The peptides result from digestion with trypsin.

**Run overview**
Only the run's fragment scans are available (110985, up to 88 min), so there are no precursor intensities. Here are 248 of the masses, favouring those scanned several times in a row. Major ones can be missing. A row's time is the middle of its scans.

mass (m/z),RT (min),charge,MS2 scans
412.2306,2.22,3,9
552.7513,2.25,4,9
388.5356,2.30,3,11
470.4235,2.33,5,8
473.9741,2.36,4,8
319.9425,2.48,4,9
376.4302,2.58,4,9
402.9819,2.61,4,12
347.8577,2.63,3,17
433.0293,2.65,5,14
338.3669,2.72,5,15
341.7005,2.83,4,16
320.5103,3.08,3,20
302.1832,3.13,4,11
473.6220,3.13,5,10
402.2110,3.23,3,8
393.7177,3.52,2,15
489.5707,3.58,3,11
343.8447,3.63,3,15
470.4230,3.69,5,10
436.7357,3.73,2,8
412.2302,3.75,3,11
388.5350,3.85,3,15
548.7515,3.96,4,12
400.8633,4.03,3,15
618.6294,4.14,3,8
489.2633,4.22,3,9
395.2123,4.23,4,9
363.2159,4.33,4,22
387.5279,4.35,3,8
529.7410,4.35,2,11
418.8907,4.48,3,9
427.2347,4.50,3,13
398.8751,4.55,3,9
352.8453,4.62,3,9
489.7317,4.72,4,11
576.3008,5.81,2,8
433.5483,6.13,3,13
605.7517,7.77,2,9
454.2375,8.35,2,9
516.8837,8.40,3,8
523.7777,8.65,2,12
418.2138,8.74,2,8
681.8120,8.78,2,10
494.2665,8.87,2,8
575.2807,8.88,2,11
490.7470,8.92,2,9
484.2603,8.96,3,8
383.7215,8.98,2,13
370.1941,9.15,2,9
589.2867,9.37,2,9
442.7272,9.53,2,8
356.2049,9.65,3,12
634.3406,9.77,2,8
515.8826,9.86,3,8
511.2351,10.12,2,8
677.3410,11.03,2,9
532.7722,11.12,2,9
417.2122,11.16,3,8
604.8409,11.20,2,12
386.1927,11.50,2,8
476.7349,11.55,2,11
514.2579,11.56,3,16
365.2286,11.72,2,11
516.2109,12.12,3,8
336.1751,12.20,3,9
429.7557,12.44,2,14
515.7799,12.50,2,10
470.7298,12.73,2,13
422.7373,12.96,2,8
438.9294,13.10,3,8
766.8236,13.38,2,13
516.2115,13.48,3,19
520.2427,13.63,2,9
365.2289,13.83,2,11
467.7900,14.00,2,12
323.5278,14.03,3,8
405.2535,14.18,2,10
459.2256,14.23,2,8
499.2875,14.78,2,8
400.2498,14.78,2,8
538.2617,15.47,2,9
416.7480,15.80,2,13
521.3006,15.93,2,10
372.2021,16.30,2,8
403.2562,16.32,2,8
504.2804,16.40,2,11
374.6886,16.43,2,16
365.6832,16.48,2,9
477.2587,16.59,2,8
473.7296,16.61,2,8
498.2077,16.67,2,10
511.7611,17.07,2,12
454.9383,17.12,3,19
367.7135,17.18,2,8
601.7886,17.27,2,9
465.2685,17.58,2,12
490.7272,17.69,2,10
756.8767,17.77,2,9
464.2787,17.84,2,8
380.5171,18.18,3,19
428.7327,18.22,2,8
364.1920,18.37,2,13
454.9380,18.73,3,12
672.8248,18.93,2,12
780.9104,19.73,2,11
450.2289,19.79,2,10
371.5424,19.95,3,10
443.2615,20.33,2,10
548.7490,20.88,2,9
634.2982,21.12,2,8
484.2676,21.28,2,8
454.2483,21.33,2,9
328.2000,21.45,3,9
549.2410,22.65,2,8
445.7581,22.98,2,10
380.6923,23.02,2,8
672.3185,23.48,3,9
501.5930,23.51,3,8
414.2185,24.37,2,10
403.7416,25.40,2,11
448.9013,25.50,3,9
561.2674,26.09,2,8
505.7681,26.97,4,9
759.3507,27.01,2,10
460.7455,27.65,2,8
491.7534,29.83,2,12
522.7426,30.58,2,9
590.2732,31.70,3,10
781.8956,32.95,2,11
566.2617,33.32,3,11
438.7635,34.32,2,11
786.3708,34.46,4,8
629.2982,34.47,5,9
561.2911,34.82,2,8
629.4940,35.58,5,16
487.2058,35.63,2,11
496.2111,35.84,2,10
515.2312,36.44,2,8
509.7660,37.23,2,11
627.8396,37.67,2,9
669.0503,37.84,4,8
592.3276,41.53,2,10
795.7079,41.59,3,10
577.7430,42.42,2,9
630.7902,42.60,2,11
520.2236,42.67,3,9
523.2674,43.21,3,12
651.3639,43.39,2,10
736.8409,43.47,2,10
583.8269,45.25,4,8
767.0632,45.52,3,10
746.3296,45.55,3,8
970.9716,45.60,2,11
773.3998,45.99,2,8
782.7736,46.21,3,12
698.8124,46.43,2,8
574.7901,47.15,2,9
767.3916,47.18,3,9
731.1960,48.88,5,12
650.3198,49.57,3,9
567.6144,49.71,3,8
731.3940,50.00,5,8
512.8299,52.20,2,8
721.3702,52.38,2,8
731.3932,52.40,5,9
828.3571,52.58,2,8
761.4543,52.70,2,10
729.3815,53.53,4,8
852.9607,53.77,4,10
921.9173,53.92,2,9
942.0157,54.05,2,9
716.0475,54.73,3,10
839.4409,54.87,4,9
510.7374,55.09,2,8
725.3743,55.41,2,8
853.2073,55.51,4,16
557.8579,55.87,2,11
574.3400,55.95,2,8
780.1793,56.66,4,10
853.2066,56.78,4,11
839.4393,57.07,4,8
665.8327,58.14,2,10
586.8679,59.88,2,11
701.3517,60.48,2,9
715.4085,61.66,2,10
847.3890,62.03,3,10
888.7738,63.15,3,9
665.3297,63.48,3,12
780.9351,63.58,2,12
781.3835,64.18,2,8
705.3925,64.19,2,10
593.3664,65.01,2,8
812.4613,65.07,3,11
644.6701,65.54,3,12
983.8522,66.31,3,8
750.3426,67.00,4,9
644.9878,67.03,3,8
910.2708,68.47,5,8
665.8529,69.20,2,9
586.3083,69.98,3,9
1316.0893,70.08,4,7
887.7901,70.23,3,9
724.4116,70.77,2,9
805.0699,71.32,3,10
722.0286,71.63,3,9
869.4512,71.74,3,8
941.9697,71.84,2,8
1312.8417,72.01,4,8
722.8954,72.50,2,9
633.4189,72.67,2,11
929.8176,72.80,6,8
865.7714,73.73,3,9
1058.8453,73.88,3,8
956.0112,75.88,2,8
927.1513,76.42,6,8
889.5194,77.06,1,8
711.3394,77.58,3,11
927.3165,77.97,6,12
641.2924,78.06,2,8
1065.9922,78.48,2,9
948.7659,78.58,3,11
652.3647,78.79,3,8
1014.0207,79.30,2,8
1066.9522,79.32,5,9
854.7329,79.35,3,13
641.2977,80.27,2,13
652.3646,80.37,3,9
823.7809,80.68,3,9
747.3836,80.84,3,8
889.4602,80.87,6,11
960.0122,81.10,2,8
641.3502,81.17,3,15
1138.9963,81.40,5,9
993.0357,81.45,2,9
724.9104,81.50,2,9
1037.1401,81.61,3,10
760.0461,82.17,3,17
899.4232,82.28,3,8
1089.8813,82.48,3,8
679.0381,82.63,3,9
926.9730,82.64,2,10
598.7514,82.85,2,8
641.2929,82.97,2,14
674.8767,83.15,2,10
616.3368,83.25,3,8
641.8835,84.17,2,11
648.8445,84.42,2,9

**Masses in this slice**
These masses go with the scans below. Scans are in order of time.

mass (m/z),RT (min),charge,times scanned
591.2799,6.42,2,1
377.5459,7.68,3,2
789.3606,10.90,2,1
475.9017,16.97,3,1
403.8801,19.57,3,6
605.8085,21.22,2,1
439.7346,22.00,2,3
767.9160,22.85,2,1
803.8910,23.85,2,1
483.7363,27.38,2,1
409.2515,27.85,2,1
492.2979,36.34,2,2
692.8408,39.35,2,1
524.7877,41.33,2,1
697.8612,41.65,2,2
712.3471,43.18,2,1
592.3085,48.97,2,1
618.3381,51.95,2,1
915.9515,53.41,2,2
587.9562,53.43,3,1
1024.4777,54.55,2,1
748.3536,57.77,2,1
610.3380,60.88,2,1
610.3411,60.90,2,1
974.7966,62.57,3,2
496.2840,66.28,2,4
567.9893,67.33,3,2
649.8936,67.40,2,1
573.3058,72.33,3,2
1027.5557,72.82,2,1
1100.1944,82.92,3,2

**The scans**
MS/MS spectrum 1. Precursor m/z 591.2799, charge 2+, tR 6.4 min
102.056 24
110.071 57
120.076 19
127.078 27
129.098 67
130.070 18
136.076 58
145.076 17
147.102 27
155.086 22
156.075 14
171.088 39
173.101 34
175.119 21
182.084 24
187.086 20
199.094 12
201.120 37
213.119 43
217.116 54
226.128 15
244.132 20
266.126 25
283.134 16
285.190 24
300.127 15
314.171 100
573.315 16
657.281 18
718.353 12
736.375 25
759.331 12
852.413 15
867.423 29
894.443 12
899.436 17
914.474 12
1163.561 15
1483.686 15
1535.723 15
Candidates, best first:
#1 VVHQGSQYTY, 55%
Annotated peaks: Imm-Y (136.076) | Imm-H (110.071) | b7+ (736.375) | y1+ (182.084) | b8+ (899.436) | y2+ (283.134) | b7-H2O+ (718.353)

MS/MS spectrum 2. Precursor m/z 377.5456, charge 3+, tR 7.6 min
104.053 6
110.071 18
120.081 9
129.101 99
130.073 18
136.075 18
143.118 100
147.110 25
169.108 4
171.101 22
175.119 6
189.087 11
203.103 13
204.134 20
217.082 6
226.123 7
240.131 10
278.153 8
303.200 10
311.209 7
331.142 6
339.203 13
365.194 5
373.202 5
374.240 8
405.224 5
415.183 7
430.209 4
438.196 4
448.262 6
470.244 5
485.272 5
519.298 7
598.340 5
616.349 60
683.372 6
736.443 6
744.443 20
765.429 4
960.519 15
Candidates, best first:
#1 GLSEKPAGLMK, 99%
Annotated peaks: a2+ (143.118) | y1-H2O+ (129.101) | y6+ (616.349) | y1+ (147.110) | y7+ (744.443) | y9+ (960.519) | internal PAGL (339.203) | internal SE-CO (189.087) | y2+ (278.153) | y5+ (519.298) | Imm-M (104.053) | b7+ (683.372) | y4+ (448.262) | internal SE (217.082) | internal PAGLM (470.244)

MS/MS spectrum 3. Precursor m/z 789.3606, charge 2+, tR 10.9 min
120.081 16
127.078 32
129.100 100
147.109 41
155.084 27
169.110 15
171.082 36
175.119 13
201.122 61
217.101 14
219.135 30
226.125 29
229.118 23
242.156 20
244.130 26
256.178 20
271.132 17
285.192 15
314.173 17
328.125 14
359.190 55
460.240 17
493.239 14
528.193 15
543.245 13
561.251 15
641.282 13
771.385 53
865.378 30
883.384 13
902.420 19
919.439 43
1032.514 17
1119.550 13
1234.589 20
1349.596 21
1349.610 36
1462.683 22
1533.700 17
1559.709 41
Candidates, best first:
#1 DLDDSIKDSETPDK, 99%
Annotated peaks: a2+ (201.122) | y3+ (359.190) | y8+ (919.439) | y12+ (1349.610) | y2-H2O+ (244.130) | b2+ (229.118) | y13+ (1462.683) | y11+ (1234.589) | b8+ (902.420) | y4+ (460.240) | y9+ (1032.514) | b5-H2O+ (528.193) | y10+ (1119.550) | b6-H2O+ (641.282)

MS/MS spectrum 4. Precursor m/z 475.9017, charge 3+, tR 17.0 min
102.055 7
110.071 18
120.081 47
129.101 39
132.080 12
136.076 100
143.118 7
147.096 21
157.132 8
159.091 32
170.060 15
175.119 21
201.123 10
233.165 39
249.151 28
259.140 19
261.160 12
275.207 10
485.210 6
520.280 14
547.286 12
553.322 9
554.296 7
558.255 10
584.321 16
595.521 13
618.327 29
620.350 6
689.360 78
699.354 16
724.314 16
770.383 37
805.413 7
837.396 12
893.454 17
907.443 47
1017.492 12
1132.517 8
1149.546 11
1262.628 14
Candidates, best first:
#1 YLNQHADYFVR, 99%
Annotated peaks: Imm-Y (136.076) | y7+ (907.443) | Imm-F (120.081) | y6+ (770.383) | y1+ (175.119) | b2-H2O+ (259.140) | Imm-H (110.071) | y4+ (584.321) | y5+ (699.354) | y10+ (1262.628) | y8-H2O+ (1017.492) | y9+ (1149.546) | y9-NH3+ (1132.517)

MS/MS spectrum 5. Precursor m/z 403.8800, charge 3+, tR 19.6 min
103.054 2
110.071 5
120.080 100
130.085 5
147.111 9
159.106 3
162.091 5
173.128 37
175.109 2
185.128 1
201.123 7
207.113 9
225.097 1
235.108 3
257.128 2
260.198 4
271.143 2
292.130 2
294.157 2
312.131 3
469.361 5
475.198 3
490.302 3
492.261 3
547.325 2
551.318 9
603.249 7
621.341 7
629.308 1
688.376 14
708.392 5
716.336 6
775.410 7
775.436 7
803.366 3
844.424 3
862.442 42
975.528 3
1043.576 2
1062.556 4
Candidates, best first:
#1 FSISSHYQLK, 99%
Annotated peaks: Imm-F (120.080) | y7+ (862.442) | internal SI-CO (173.128) | y5+ (688.376) | y1+ (147.111) | y4+ (551.318) | a2+ (207.113) | internal SI (201.123) | y6+ (775.410) | Imm-H (110.071) | y1-NH3+ (130.085) | y9+ (1062.556) | y2+ (260.198) | internal SSH (312.131) | y8+ (975.528) | y7-H2O+ (844.424) | b2+ (235.108) | internal YQ (292.130) | internal SH (225.097)

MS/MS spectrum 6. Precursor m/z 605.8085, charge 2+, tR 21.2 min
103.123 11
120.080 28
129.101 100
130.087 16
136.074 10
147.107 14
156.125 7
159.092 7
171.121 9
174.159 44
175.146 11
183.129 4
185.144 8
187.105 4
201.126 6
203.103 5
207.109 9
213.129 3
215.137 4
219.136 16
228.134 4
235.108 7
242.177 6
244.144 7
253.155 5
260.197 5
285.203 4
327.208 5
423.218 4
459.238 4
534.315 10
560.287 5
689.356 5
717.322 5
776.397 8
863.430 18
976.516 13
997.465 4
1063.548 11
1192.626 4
Against scan 5, the neutral mass is about 0.98 Da heavier. Shared peaks include scan 5's b2+ and y2+. Moved by the same mass: that scan's y6+ to 776.397, y7+ to 863.430, y8+ to 976.516, y9+ to 1063.548.
Candidates, best first:
#1 FSISSHYQ(+0.98)LK, 95%
Annotated peaks: y1-H2O+ (129.101) | Imm-F (120.080) | y7+ (863.430) | y1-NH3+ (130.087) | y8+ (976.516) | y9+ (1063.548) | Imm-Y (136.074) | y6+ (776.397) | b2+ (235.108) | y2+ (260.197) | y7-H2O++ (423.218)

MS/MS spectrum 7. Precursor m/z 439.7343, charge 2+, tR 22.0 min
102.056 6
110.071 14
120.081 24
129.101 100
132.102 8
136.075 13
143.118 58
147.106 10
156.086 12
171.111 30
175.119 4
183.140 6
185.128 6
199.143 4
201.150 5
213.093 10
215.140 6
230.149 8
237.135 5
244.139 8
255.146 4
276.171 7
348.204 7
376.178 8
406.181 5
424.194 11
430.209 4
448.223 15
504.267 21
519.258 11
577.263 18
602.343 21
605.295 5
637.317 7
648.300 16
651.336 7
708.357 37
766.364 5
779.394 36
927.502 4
Candidates, best first:
#1 VAGFKDEI, 99%
Annotated peaks: a2+ (143.118) | y6+ (708.357) | y7+ (779.394) | b2+ (171.111) | Imm-F (120.081) | y4+ (504.267) | y1+ (132.102) | y5+ (651.336) | Imm-E (102.056)

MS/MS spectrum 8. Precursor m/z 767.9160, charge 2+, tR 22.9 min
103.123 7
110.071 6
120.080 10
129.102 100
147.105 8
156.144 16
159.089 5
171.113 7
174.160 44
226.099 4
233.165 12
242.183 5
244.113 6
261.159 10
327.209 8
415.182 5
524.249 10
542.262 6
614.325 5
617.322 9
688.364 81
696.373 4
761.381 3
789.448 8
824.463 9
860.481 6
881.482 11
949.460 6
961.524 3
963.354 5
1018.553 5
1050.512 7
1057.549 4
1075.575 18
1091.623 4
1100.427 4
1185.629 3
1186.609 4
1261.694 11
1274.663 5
Candidates, best first:
#1 FLAQGGTAVGTGLNTK, 90%
Annotated peaks: y1-H2O+ (129.102) | y12+ (1075.575) | a2+ (233.165) | b2+ (261.159) | Imm-F (120.080) | y8+ (789.448) | y9+ (860.481) | y11+ (1018.553) | y14+ (1274.663) | y12-H2O+ (1057.549) | y13-NH3+ (1186.609) | y10+ (961.524) | y13-H2O+ (1185.629)

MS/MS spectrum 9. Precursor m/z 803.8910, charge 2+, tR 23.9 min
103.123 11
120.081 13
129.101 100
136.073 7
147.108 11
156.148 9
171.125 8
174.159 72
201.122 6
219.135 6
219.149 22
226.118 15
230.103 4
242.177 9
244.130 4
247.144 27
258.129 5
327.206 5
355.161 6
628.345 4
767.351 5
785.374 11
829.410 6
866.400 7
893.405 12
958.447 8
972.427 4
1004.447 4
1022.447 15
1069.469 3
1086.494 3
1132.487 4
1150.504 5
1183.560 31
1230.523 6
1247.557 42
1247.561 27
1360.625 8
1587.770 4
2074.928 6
Candidates, best first:
#1 FVLPQEGGM(+15.99)EQVEK, 90%
Annotated peaks: y1-H2O+ (129.101) | y11+ (1247.557) | y11-CH4SO+ (1183.560) | b2+ (247.144) | a2+ (219.149) | y9+ (1022.447) | Imm-F (120.081) | y8+ (893.405) | y9-CH4SO+ (958.447) | y11-NH3+ (1230.523) | internal PQE (355.161) | y8-CH4SO+ (829.410) | y10+ (1150.504) | y10-H2O+ (1132.487) | b10-H2O+ (1086.494)

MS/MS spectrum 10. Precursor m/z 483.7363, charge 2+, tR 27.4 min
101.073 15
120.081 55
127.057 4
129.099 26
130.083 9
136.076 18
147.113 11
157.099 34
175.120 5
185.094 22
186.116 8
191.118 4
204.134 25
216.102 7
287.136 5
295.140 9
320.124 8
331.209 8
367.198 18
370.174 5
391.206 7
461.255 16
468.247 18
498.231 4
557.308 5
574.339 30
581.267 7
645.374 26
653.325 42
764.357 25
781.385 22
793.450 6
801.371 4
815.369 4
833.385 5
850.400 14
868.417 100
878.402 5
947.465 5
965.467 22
Candidates, best first:
#1 DRPETYGK isolated at M+1, 90%
Annotated peaks: y2+ (204.134) | precursor+ (965.467) | y4+ (468.247) | y3+ (367.198) | Imm-Y (136.076) | y1+ (147.113) | b5-H2O+ (581.267) | b4+ (498.231)

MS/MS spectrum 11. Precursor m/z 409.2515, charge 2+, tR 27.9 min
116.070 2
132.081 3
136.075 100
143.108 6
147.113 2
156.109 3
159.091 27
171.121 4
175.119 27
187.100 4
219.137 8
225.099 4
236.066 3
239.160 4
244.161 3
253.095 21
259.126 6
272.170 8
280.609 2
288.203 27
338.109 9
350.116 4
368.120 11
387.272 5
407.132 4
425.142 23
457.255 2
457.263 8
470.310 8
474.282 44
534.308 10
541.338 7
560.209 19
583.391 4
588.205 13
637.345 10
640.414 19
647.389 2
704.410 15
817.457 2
Candidates, best first:
#1 LGIM(+15.99)VIR, 99%
Annotated peaks: y2+ (288.203) | y1+ (175.119) | y6-CH4SO+ (640.414) | y6+ (704.410) | y4+ (534.308) | y4-CH4SO+ (470.310) | y3+ (387.272) | y5-CH4SO+ (583.391) | y5+ (647.389)

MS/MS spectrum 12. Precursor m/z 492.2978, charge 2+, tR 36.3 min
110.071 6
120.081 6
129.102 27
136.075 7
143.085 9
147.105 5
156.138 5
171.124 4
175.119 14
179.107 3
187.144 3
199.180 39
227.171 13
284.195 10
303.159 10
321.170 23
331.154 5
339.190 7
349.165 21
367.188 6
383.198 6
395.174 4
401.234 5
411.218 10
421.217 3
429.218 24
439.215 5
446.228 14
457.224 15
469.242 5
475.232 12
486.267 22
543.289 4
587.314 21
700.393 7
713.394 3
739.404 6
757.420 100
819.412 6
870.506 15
Candidates, best first:
#1 LLGLTPVDR, 99%
Annotated peaks: y7+ (757.420) | a2+ (199.180) | y4+ (486.267) | y5+ (587.314) | y8+ (870.506) | y1+ (175.119) | b3+ (284.195) | y6+ (700.393) | y7-H2O+ (739.404) | y4-NH3+ (469.242)

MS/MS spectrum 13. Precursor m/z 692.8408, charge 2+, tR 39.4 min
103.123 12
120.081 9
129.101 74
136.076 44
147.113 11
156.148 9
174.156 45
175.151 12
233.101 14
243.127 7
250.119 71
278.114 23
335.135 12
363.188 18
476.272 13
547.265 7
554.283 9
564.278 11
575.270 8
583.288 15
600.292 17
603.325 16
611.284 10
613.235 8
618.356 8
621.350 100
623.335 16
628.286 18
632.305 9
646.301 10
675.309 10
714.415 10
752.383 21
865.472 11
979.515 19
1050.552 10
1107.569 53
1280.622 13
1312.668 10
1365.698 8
Candidates, best first:
#1 NYGANLEFITDK, 99%
Annotated peaks: y1-H2O+ (129.101) | a2+ (250.119) | y10+ (1107.569) | Imm-Y (136.076) | b2+ (278.114) | y6+ (752.383) | y8+ (979.515) | y3+ (363.188) | y5+ (623.335) | y4+ (476.272) | b3+ (335.135) | y1+ (147.113) | y7+ (865.472) | y9+ (1050.552) | Imm-F (120.081) | y10++ (554.283)

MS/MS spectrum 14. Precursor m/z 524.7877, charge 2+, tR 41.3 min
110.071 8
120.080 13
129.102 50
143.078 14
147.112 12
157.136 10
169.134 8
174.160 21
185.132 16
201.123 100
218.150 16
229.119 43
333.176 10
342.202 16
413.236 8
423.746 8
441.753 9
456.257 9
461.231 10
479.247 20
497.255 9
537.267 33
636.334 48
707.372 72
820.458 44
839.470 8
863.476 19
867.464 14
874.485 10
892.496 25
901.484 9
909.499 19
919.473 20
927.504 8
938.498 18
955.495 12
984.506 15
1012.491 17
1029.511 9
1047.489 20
Candidates, best first:
#1 DIIAVGFDAK, 99%
Annotated peaks: a2+ (201.123) | y7+ (707.372) | y1-H2O+ (129.102) | y6+ (636.334) | y8+ (820.458) | b2+ (229.119) | y5+ (537.267) | y2+ (218.150) | b3+ (342.202) | Imm-F (120.080) | y1+ (147.112) | y3+ (333.176) | b4+ (413.236)

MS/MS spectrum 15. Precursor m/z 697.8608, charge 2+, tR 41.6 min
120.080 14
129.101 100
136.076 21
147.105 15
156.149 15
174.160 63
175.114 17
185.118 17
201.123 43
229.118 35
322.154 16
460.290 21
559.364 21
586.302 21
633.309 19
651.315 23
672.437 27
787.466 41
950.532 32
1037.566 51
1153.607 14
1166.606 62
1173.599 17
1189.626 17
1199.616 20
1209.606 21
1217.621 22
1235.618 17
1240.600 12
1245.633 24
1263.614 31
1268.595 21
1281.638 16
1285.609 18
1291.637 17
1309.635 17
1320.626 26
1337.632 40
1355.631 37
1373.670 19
Candidates, best first:
#1 VEESYDLVATLR, 99%
Annotated peaks: y10+ (1166.606) | y9+ (1037.566) | a2+ (201.123) | y7+ (787.466) | b2+ (229.118) | y8+ (950.532) | y6+ (672.437) | y4+ (460.290) | y5+ (559.364) | Imm-Y (136.076)

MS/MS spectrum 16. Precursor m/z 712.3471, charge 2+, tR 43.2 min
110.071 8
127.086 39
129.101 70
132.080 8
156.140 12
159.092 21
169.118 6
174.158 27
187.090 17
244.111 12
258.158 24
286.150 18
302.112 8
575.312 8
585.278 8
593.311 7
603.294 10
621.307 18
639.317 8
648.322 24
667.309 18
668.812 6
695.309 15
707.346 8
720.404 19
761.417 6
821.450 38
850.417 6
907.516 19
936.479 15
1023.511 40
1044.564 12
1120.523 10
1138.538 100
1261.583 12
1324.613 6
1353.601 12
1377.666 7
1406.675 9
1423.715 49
Candidates, best first:
#1 VWDSDTGFLVER, 99%
Annotated peaks: y10+ (1138.538) | y9+ (1023.511) | y7+ (821.450) | a2+ (258.158) | Imm-W (159.092) | y6+ (720.404) | y2-H2O+ (286.150) | y8+ (936.479) | b10+ (1120.523) | y11+ (1324.613)

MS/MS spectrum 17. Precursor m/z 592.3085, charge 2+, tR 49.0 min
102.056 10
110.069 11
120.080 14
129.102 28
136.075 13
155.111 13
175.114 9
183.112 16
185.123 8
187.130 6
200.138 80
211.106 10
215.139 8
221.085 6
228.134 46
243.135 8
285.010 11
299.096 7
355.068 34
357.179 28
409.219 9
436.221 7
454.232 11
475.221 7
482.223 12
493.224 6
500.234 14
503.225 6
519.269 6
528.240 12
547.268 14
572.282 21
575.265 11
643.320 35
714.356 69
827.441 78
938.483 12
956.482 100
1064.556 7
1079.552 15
Candidates, best first:
#1 NLELAAYFSR, 99%
Annotated peaks: y8+ (956.482) | a2+ (200.138) | y7+ (827.441) | y6+ (714.356) | b2+ (228.134) | y5+ (643.320) | b3+ (357.179) | y4+ (572.282) | Imm-F (120.080) | Imm-Y (136.075) | Imm-E (102.056) | b2-NH3+ (211.106) | y3+ (409.219) | internal LE (243.135) | internal LE-CO (215.139)

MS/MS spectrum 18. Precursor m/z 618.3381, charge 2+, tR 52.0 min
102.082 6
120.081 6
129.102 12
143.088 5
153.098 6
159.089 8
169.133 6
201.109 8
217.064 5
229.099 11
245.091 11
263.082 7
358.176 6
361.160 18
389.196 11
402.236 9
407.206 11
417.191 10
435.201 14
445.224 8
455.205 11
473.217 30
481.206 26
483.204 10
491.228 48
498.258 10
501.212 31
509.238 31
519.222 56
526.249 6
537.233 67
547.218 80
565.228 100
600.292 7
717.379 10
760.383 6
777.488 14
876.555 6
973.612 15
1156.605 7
Candidates, best first:
#1 M(+15.99)DPVALYLGLK, 90%
Annotated peaks: y9+ (973.612) | y7+ (777.488) | y1-H2O+ (129.102) | y8+ (876.555)

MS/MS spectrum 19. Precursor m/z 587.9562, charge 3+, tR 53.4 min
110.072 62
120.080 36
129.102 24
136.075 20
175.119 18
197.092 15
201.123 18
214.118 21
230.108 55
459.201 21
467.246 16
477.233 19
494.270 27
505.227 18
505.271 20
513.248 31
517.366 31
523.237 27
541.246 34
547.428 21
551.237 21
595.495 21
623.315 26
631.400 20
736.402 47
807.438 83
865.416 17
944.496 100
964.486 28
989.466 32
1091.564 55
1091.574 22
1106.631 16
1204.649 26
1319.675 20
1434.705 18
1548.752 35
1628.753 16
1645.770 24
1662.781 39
Candidates, best first:
#1 VNNDDIFHALEGVYR, 99%
Annotated peaks: y8+ (944.496) | y7+ (807.438) | Imm-H (110.072) | y9+ (1091.564) | y6+ (736.402) | y14+ (1662.781) | Imm-F (120.080) | y13+ (1548.752) | internal DIFH (513.248) | y4+ (494.270) | y10+ (1204.649) | y5+ (623.315) | y14-NH3+ (1645.770) | b2+ (214.118) | y11+ (1319.675) | Imm-Y (136.075) | b9-NH3++ (505.227) | y1+ (175.119) | y12+ (1434.705) | b2-NH3+ (197.092)

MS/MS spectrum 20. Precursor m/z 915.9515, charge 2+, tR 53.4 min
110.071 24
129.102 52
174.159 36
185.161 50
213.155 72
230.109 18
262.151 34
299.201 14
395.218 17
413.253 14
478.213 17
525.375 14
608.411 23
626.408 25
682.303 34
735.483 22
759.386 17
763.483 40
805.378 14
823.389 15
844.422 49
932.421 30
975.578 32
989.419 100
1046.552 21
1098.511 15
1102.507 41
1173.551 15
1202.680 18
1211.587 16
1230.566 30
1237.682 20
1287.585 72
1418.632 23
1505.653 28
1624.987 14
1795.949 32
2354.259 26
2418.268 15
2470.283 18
Candidates, best first:
#1 VLLSMGGAIGSYGFTDDK, 99%
Annotated peaks: y9+ (989.419) | y13+ (1287.585) | y1-H2O+ (129.102) | a2+ (185.161) | y10+ (1102.507) | y6+ (682.303) | y12+ (1230.566) | y15+ (1505.653) | y14+ (1418.632) | y4+ (478.213) | y11+ (1173.551)

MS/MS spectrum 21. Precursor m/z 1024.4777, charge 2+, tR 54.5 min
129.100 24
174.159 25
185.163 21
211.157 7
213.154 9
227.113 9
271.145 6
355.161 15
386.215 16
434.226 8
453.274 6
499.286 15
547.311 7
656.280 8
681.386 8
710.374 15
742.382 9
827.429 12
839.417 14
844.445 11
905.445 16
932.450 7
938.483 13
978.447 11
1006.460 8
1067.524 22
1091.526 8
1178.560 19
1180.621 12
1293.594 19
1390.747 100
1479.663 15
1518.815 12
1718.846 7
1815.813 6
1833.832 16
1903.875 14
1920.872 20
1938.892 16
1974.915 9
Candidates, best first:
#1 LTPEQWDSWYQDLPNR, 99%
Annotated peaks: y9+ (1178.560) | y10+ (1293.594) | y7+ (905.445) | y3+ (386.215) | y14+ (1833.832) | y11+ (1479.663) | internal PEQ (355.161) | y6+ (742.382) | y8+ (1091.526) | y14-H2O+ (1815.813)
Likely also present: VIDSNGAPLIEVEYLGETK, charge 2, m/z 1024.04; its peaks: y4+ (434.226) | y5+ (547.311) | y6+ (710.374) | y7+ (839.417) | y8+ (938.483) | y9+ (1067.524) | y12+ (1390.747)

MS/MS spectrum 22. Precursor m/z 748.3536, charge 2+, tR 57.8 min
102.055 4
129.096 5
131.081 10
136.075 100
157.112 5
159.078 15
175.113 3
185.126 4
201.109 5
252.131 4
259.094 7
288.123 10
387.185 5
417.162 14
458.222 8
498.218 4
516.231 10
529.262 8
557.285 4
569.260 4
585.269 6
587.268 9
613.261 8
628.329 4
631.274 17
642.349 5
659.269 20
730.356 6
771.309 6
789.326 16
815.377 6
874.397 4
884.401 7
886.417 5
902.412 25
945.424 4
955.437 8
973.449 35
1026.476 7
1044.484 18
Candidates, best first:
#1 ESVKDAAGGPGAPADPG, 45%
Annotated peaks: y3+ (288.123) | b9+ (815.377) | a1+ (102.055)

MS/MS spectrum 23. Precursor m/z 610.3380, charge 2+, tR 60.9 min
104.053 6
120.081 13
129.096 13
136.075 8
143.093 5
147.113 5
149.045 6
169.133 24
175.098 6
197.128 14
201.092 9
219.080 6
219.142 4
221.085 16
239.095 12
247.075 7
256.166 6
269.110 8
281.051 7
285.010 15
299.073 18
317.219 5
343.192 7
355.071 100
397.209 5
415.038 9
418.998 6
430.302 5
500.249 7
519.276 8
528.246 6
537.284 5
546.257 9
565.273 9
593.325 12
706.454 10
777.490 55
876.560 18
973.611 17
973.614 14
Relative to scan 18, this peptide measures about 16.00 Da lighter. Shared peaks include scan 18's y7+, y8+ and y9+.
Candidates, best first:
#1 MDPVALYLGLK, 90%
Annotated peaks: y7+ (777.490) | y8+ (876.560) | y9+ (973.611) | y6+ (706.454) | Imm-Y (136.075) | b2+ (247.075) | a2+ (219.080) | Imm-M (104.053) | y1+ (147.113) | y4+ (430.302) | y3+ (317.219)

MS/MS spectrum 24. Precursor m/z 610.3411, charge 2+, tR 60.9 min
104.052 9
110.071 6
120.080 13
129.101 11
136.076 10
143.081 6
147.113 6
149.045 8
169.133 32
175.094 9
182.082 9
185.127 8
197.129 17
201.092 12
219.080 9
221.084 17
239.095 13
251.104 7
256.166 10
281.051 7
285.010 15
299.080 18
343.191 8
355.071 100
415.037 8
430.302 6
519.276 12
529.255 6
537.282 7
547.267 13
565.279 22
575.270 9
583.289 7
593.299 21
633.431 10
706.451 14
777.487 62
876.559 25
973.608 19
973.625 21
The same precursor as scan 23 and at about the same time. Shared peaks include that scan's y1+, y4+, y6+, y7+, y8+ and y9+.
Candidates, best first:
#1 MDPVALYLGLK, 99%
Annotated peaks: y7+ (777.487) | y8+ (876.559) | y9+ (973.608) | y6+ (706.451) | y1-H2O+ (129.101) | Imm-Y (136.076) | a2+ (219.080) | Imm-M (104.052) | y1+ (147.113) | y4+ (430.302)

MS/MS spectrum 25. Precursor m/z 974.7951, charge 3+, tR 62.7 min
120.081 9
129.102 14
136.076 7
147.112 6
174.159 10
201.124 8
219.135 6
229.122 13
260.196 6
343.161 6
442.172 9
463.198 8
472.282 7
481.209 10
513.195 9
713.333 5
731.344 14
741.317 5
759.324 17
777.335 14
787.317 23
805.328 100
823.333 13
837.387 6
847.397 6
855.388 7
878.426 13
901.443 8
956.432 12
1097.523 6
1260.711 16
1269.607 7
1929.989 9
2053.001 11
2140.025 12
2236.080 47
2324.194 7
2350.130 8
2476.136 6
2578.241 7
Candidates, best first: unassigned

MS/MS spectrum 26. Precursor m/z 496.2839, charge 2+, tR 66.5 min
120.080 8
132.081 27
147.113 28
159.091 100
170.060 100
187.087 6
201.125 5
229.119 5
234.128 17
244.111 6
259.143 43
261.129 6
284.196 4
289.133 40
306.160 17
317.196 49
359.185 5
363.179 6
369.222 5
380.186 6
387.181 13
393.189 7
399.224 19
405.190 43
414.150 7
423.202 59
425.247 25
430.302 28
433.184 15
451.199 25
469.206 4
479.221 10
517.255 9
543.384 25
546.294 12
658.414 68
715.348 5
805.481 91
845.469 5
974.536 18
Candidates, best first:
#1 WFDILGIK, 99%
Annotated peaks: Imm-W (159.091) | y7+ (805.481) | y6+ (658.414) | y4+ (430.302) | y1+ (147.113) | y5+ (543.384) | internal DILG (399.224) | a2+ (306.160) | Imm-F (120.080) | internal ILG (284.196)

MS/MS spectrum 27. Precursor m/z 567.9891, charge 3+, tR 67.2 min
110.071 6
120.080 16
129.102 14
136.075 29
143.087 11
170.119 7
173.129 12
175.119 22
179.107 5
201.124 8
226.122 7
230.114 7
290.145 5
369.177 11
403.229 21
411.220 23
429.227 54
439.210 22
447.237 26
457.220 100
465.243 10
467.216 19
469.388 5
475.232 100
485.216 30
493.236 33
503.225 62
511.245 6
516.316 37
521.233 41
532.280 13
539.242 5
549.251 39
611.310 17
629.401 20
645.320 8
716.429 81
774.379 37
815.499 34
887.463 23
Candidates, best first:
#1 NKPGVDYLVSLIIDR, 99%
Annotated peaks: y6+ (716.429) | y4+ (516.316) | b7+ (774.379) | y7+ (815.499) | Imm-Y (136.075) | b8+ (887.463) | y1+ (175.119) | y3+ (403.229) | y5+ (629.401) | b6+ (611.310) | internal PGVD (369.177) | internal PGVDYL (645.320) | b2-NH3+ (226.122) | y2+ (290.145)

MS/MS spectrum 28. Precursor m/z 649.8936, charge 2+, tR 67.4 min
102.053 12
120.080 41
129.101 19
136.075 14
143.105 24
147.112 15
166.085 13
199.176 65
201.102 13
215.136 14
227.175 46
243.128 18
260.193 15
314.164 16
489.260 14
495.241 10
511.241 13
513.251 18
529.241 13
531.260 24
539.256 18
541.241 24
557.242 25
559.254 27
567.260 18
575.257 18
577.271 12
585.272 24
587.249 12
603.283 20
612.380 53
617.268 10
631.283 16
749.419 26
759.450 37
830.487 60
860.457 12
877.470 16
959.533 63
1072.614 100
Candidates, best first:
#1 IILEAFPNLLR, 99%
Annotated peaks: y9+ (1072.614) | y8+ (959.533) | y7+ (830.487) | y5+ (612.380) | b2+ (227.175) | Imm-F (120.080) | y6+ (759.450) | Imm-E (102.053)

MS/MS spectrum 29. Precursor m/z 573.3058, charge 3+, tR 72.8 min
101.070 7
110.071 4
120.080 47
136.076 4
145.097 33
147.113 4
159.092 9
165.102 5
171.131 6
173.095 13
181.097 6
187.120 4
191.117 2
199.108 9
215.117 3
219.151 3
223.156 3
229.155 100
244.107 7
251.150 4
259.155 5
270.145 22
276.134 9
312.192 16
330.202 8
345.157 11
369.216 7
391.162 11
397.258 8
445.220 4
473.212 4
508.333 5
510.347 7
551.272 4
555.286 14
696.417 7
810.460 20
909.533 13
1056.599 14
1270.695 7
Candidates, best first:
#1 TAFQDVFVNWLHIK, 99%
Annotated peaks: Imm-F (120.080) | a2+ (145.097) | y6+ (810.460) | y8+ (1056.599) | y7+ (909.533) | b2+ (173.095) | internal FQD (391.162) | Imm-W (159.092) | y3+ (397.258) | Imm-Q (101.070) | y4+ (510.347) | y10+ (1270.695) | y5+ (696.417) | Imm-H (110.071) | internal NWLH (551.272) | y1+ (147.113)

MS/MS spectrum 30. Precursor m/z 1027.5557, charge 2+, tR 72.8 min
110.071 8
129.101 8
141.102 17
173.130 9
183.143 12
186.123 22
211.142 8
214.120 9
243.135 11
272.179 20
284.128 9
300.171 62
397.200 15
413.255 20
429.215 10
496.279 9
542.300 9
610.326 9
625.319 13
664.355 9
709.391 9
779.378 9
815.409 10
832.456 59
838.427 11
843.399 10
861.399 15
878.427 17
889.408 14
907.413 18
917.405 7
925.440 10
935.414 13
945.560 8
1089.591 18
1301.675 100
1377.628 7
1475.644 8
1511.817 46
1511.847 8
Candidates, best first:
#1 IWLEPLPDGSLPAFEIQK isolated at M+1, 90%
Annotated peaks: y12+ (1301.675) | b2+ (300.171) | y7+ (832.456) | y14+ (1511.817) | b3+ (413.255) | a2+ (272.179) | y10+ (1089.591) | internal LE (243.135) | internal WLE (429.215) | b4+ (542.300) | y1-H2O+ (129.101) | internal PL (211.142)

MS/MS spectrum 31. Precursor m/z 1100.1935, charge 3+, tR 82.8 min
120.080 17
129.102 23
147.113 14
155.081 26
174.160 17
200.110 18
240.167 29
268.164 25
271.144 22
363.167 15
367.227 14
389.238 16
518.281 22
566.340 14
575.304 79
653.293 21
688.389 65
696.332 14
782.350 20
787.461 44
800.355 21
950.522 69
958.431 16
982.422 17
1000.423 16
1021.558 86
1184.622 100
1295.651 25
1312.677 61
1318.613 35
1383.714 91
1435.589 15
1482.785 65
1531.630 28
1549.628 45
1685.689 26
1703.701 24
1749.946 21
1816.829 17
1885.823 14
Candidates, best first:
#1 FSPYGTFGTM(+15.99)SGGENPGIVAQYAYVIGELEK, 99%
Annotated peaks: y10+ (1184.622) | y12+ (1383.714) | y9+ (1021.558) | y5+ (575.304) | y8+ (950.522) | y13+ (1482.785) | y6+ (688.389) | y11+ (1312.677) | b15+ (1549.628) | y7+ (787.461) | b15-H2O+ (1531.630) | internal PG (155.081) | b17-H2O+ (1685.689) | y11-NH3+ (1295.651) | internal PGI (268.164) | b17+ (1703.701) | y1-H2O+ (129.102) | y4+ (518.281) | y16+ (1749.946) | b7+ (800.355) | b6+ (653.293) | b7-H2O+ (782.350) | Imm-F (120.080) | y3+ (389.238) | b9+ (958.431) | b14+ (1435.589) | internal AQY (363.167) | y1+ (147.113)

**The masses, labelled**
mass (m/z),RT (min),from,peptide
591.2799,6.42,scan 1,VVHQGSQYTY (uncertain)
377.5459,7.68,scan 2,GLSEKPAGLMK
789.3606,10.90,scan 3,DLDDSIKDSETPDK
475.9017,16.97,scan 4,YLNQHADYFVR
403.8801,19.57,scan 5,FSISSHYQLK
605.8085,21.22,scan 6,FSISSHYQ(+0.98)LK
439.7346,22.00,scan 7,VAGFKDEI
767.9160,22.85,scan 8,FLAQGGTAVGTGLNTK
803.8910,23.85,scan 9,FVLPQEGGM(+15.99)EQVEK
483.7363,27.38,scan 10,DRPETYGK isolated at M+1
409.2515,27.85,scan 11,LGIM(+15.99)VIR
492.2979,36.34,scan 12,LLGLTPVDR
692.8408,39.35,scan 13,NYGANLEFITDK
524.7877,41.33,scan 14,DIIAVGFDAK
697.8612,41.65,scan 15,VEESYDLVATLR
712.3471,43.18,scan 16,VWDSDTGFLVER
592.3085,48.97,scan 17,NLELAAYFSR
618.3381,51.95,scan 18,M(+15.99)DPVALYLGLK
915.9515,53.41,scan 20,VLLSMGGAIGSYGFTDDK
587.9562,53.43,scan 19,VNNDDIFHALEGVYR
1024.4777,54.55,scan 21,LTPEQWDSWYQDLPNR
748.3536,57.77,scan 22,ESVKDAAGGPGAPADPG (only a guess)
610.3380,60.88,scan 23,MDPVALYLGLK
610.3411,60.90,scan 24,MDPVALYLGLK
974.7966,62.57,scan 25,unknown
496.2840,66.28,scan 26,WFDILGIK
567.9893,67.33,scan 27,NKPGVDYLVSLIIDR
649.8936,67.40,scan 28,IILEAFPNLLR
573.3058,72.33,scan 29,TAFQDVFVNWLHIK
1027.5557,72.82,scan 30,IWLEPLPDGSLPAFEIQK isolated at M+1
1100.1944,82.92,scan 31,FSPYGTFGTM(+15.99)SGGENPGIVAQYAYVIGELEK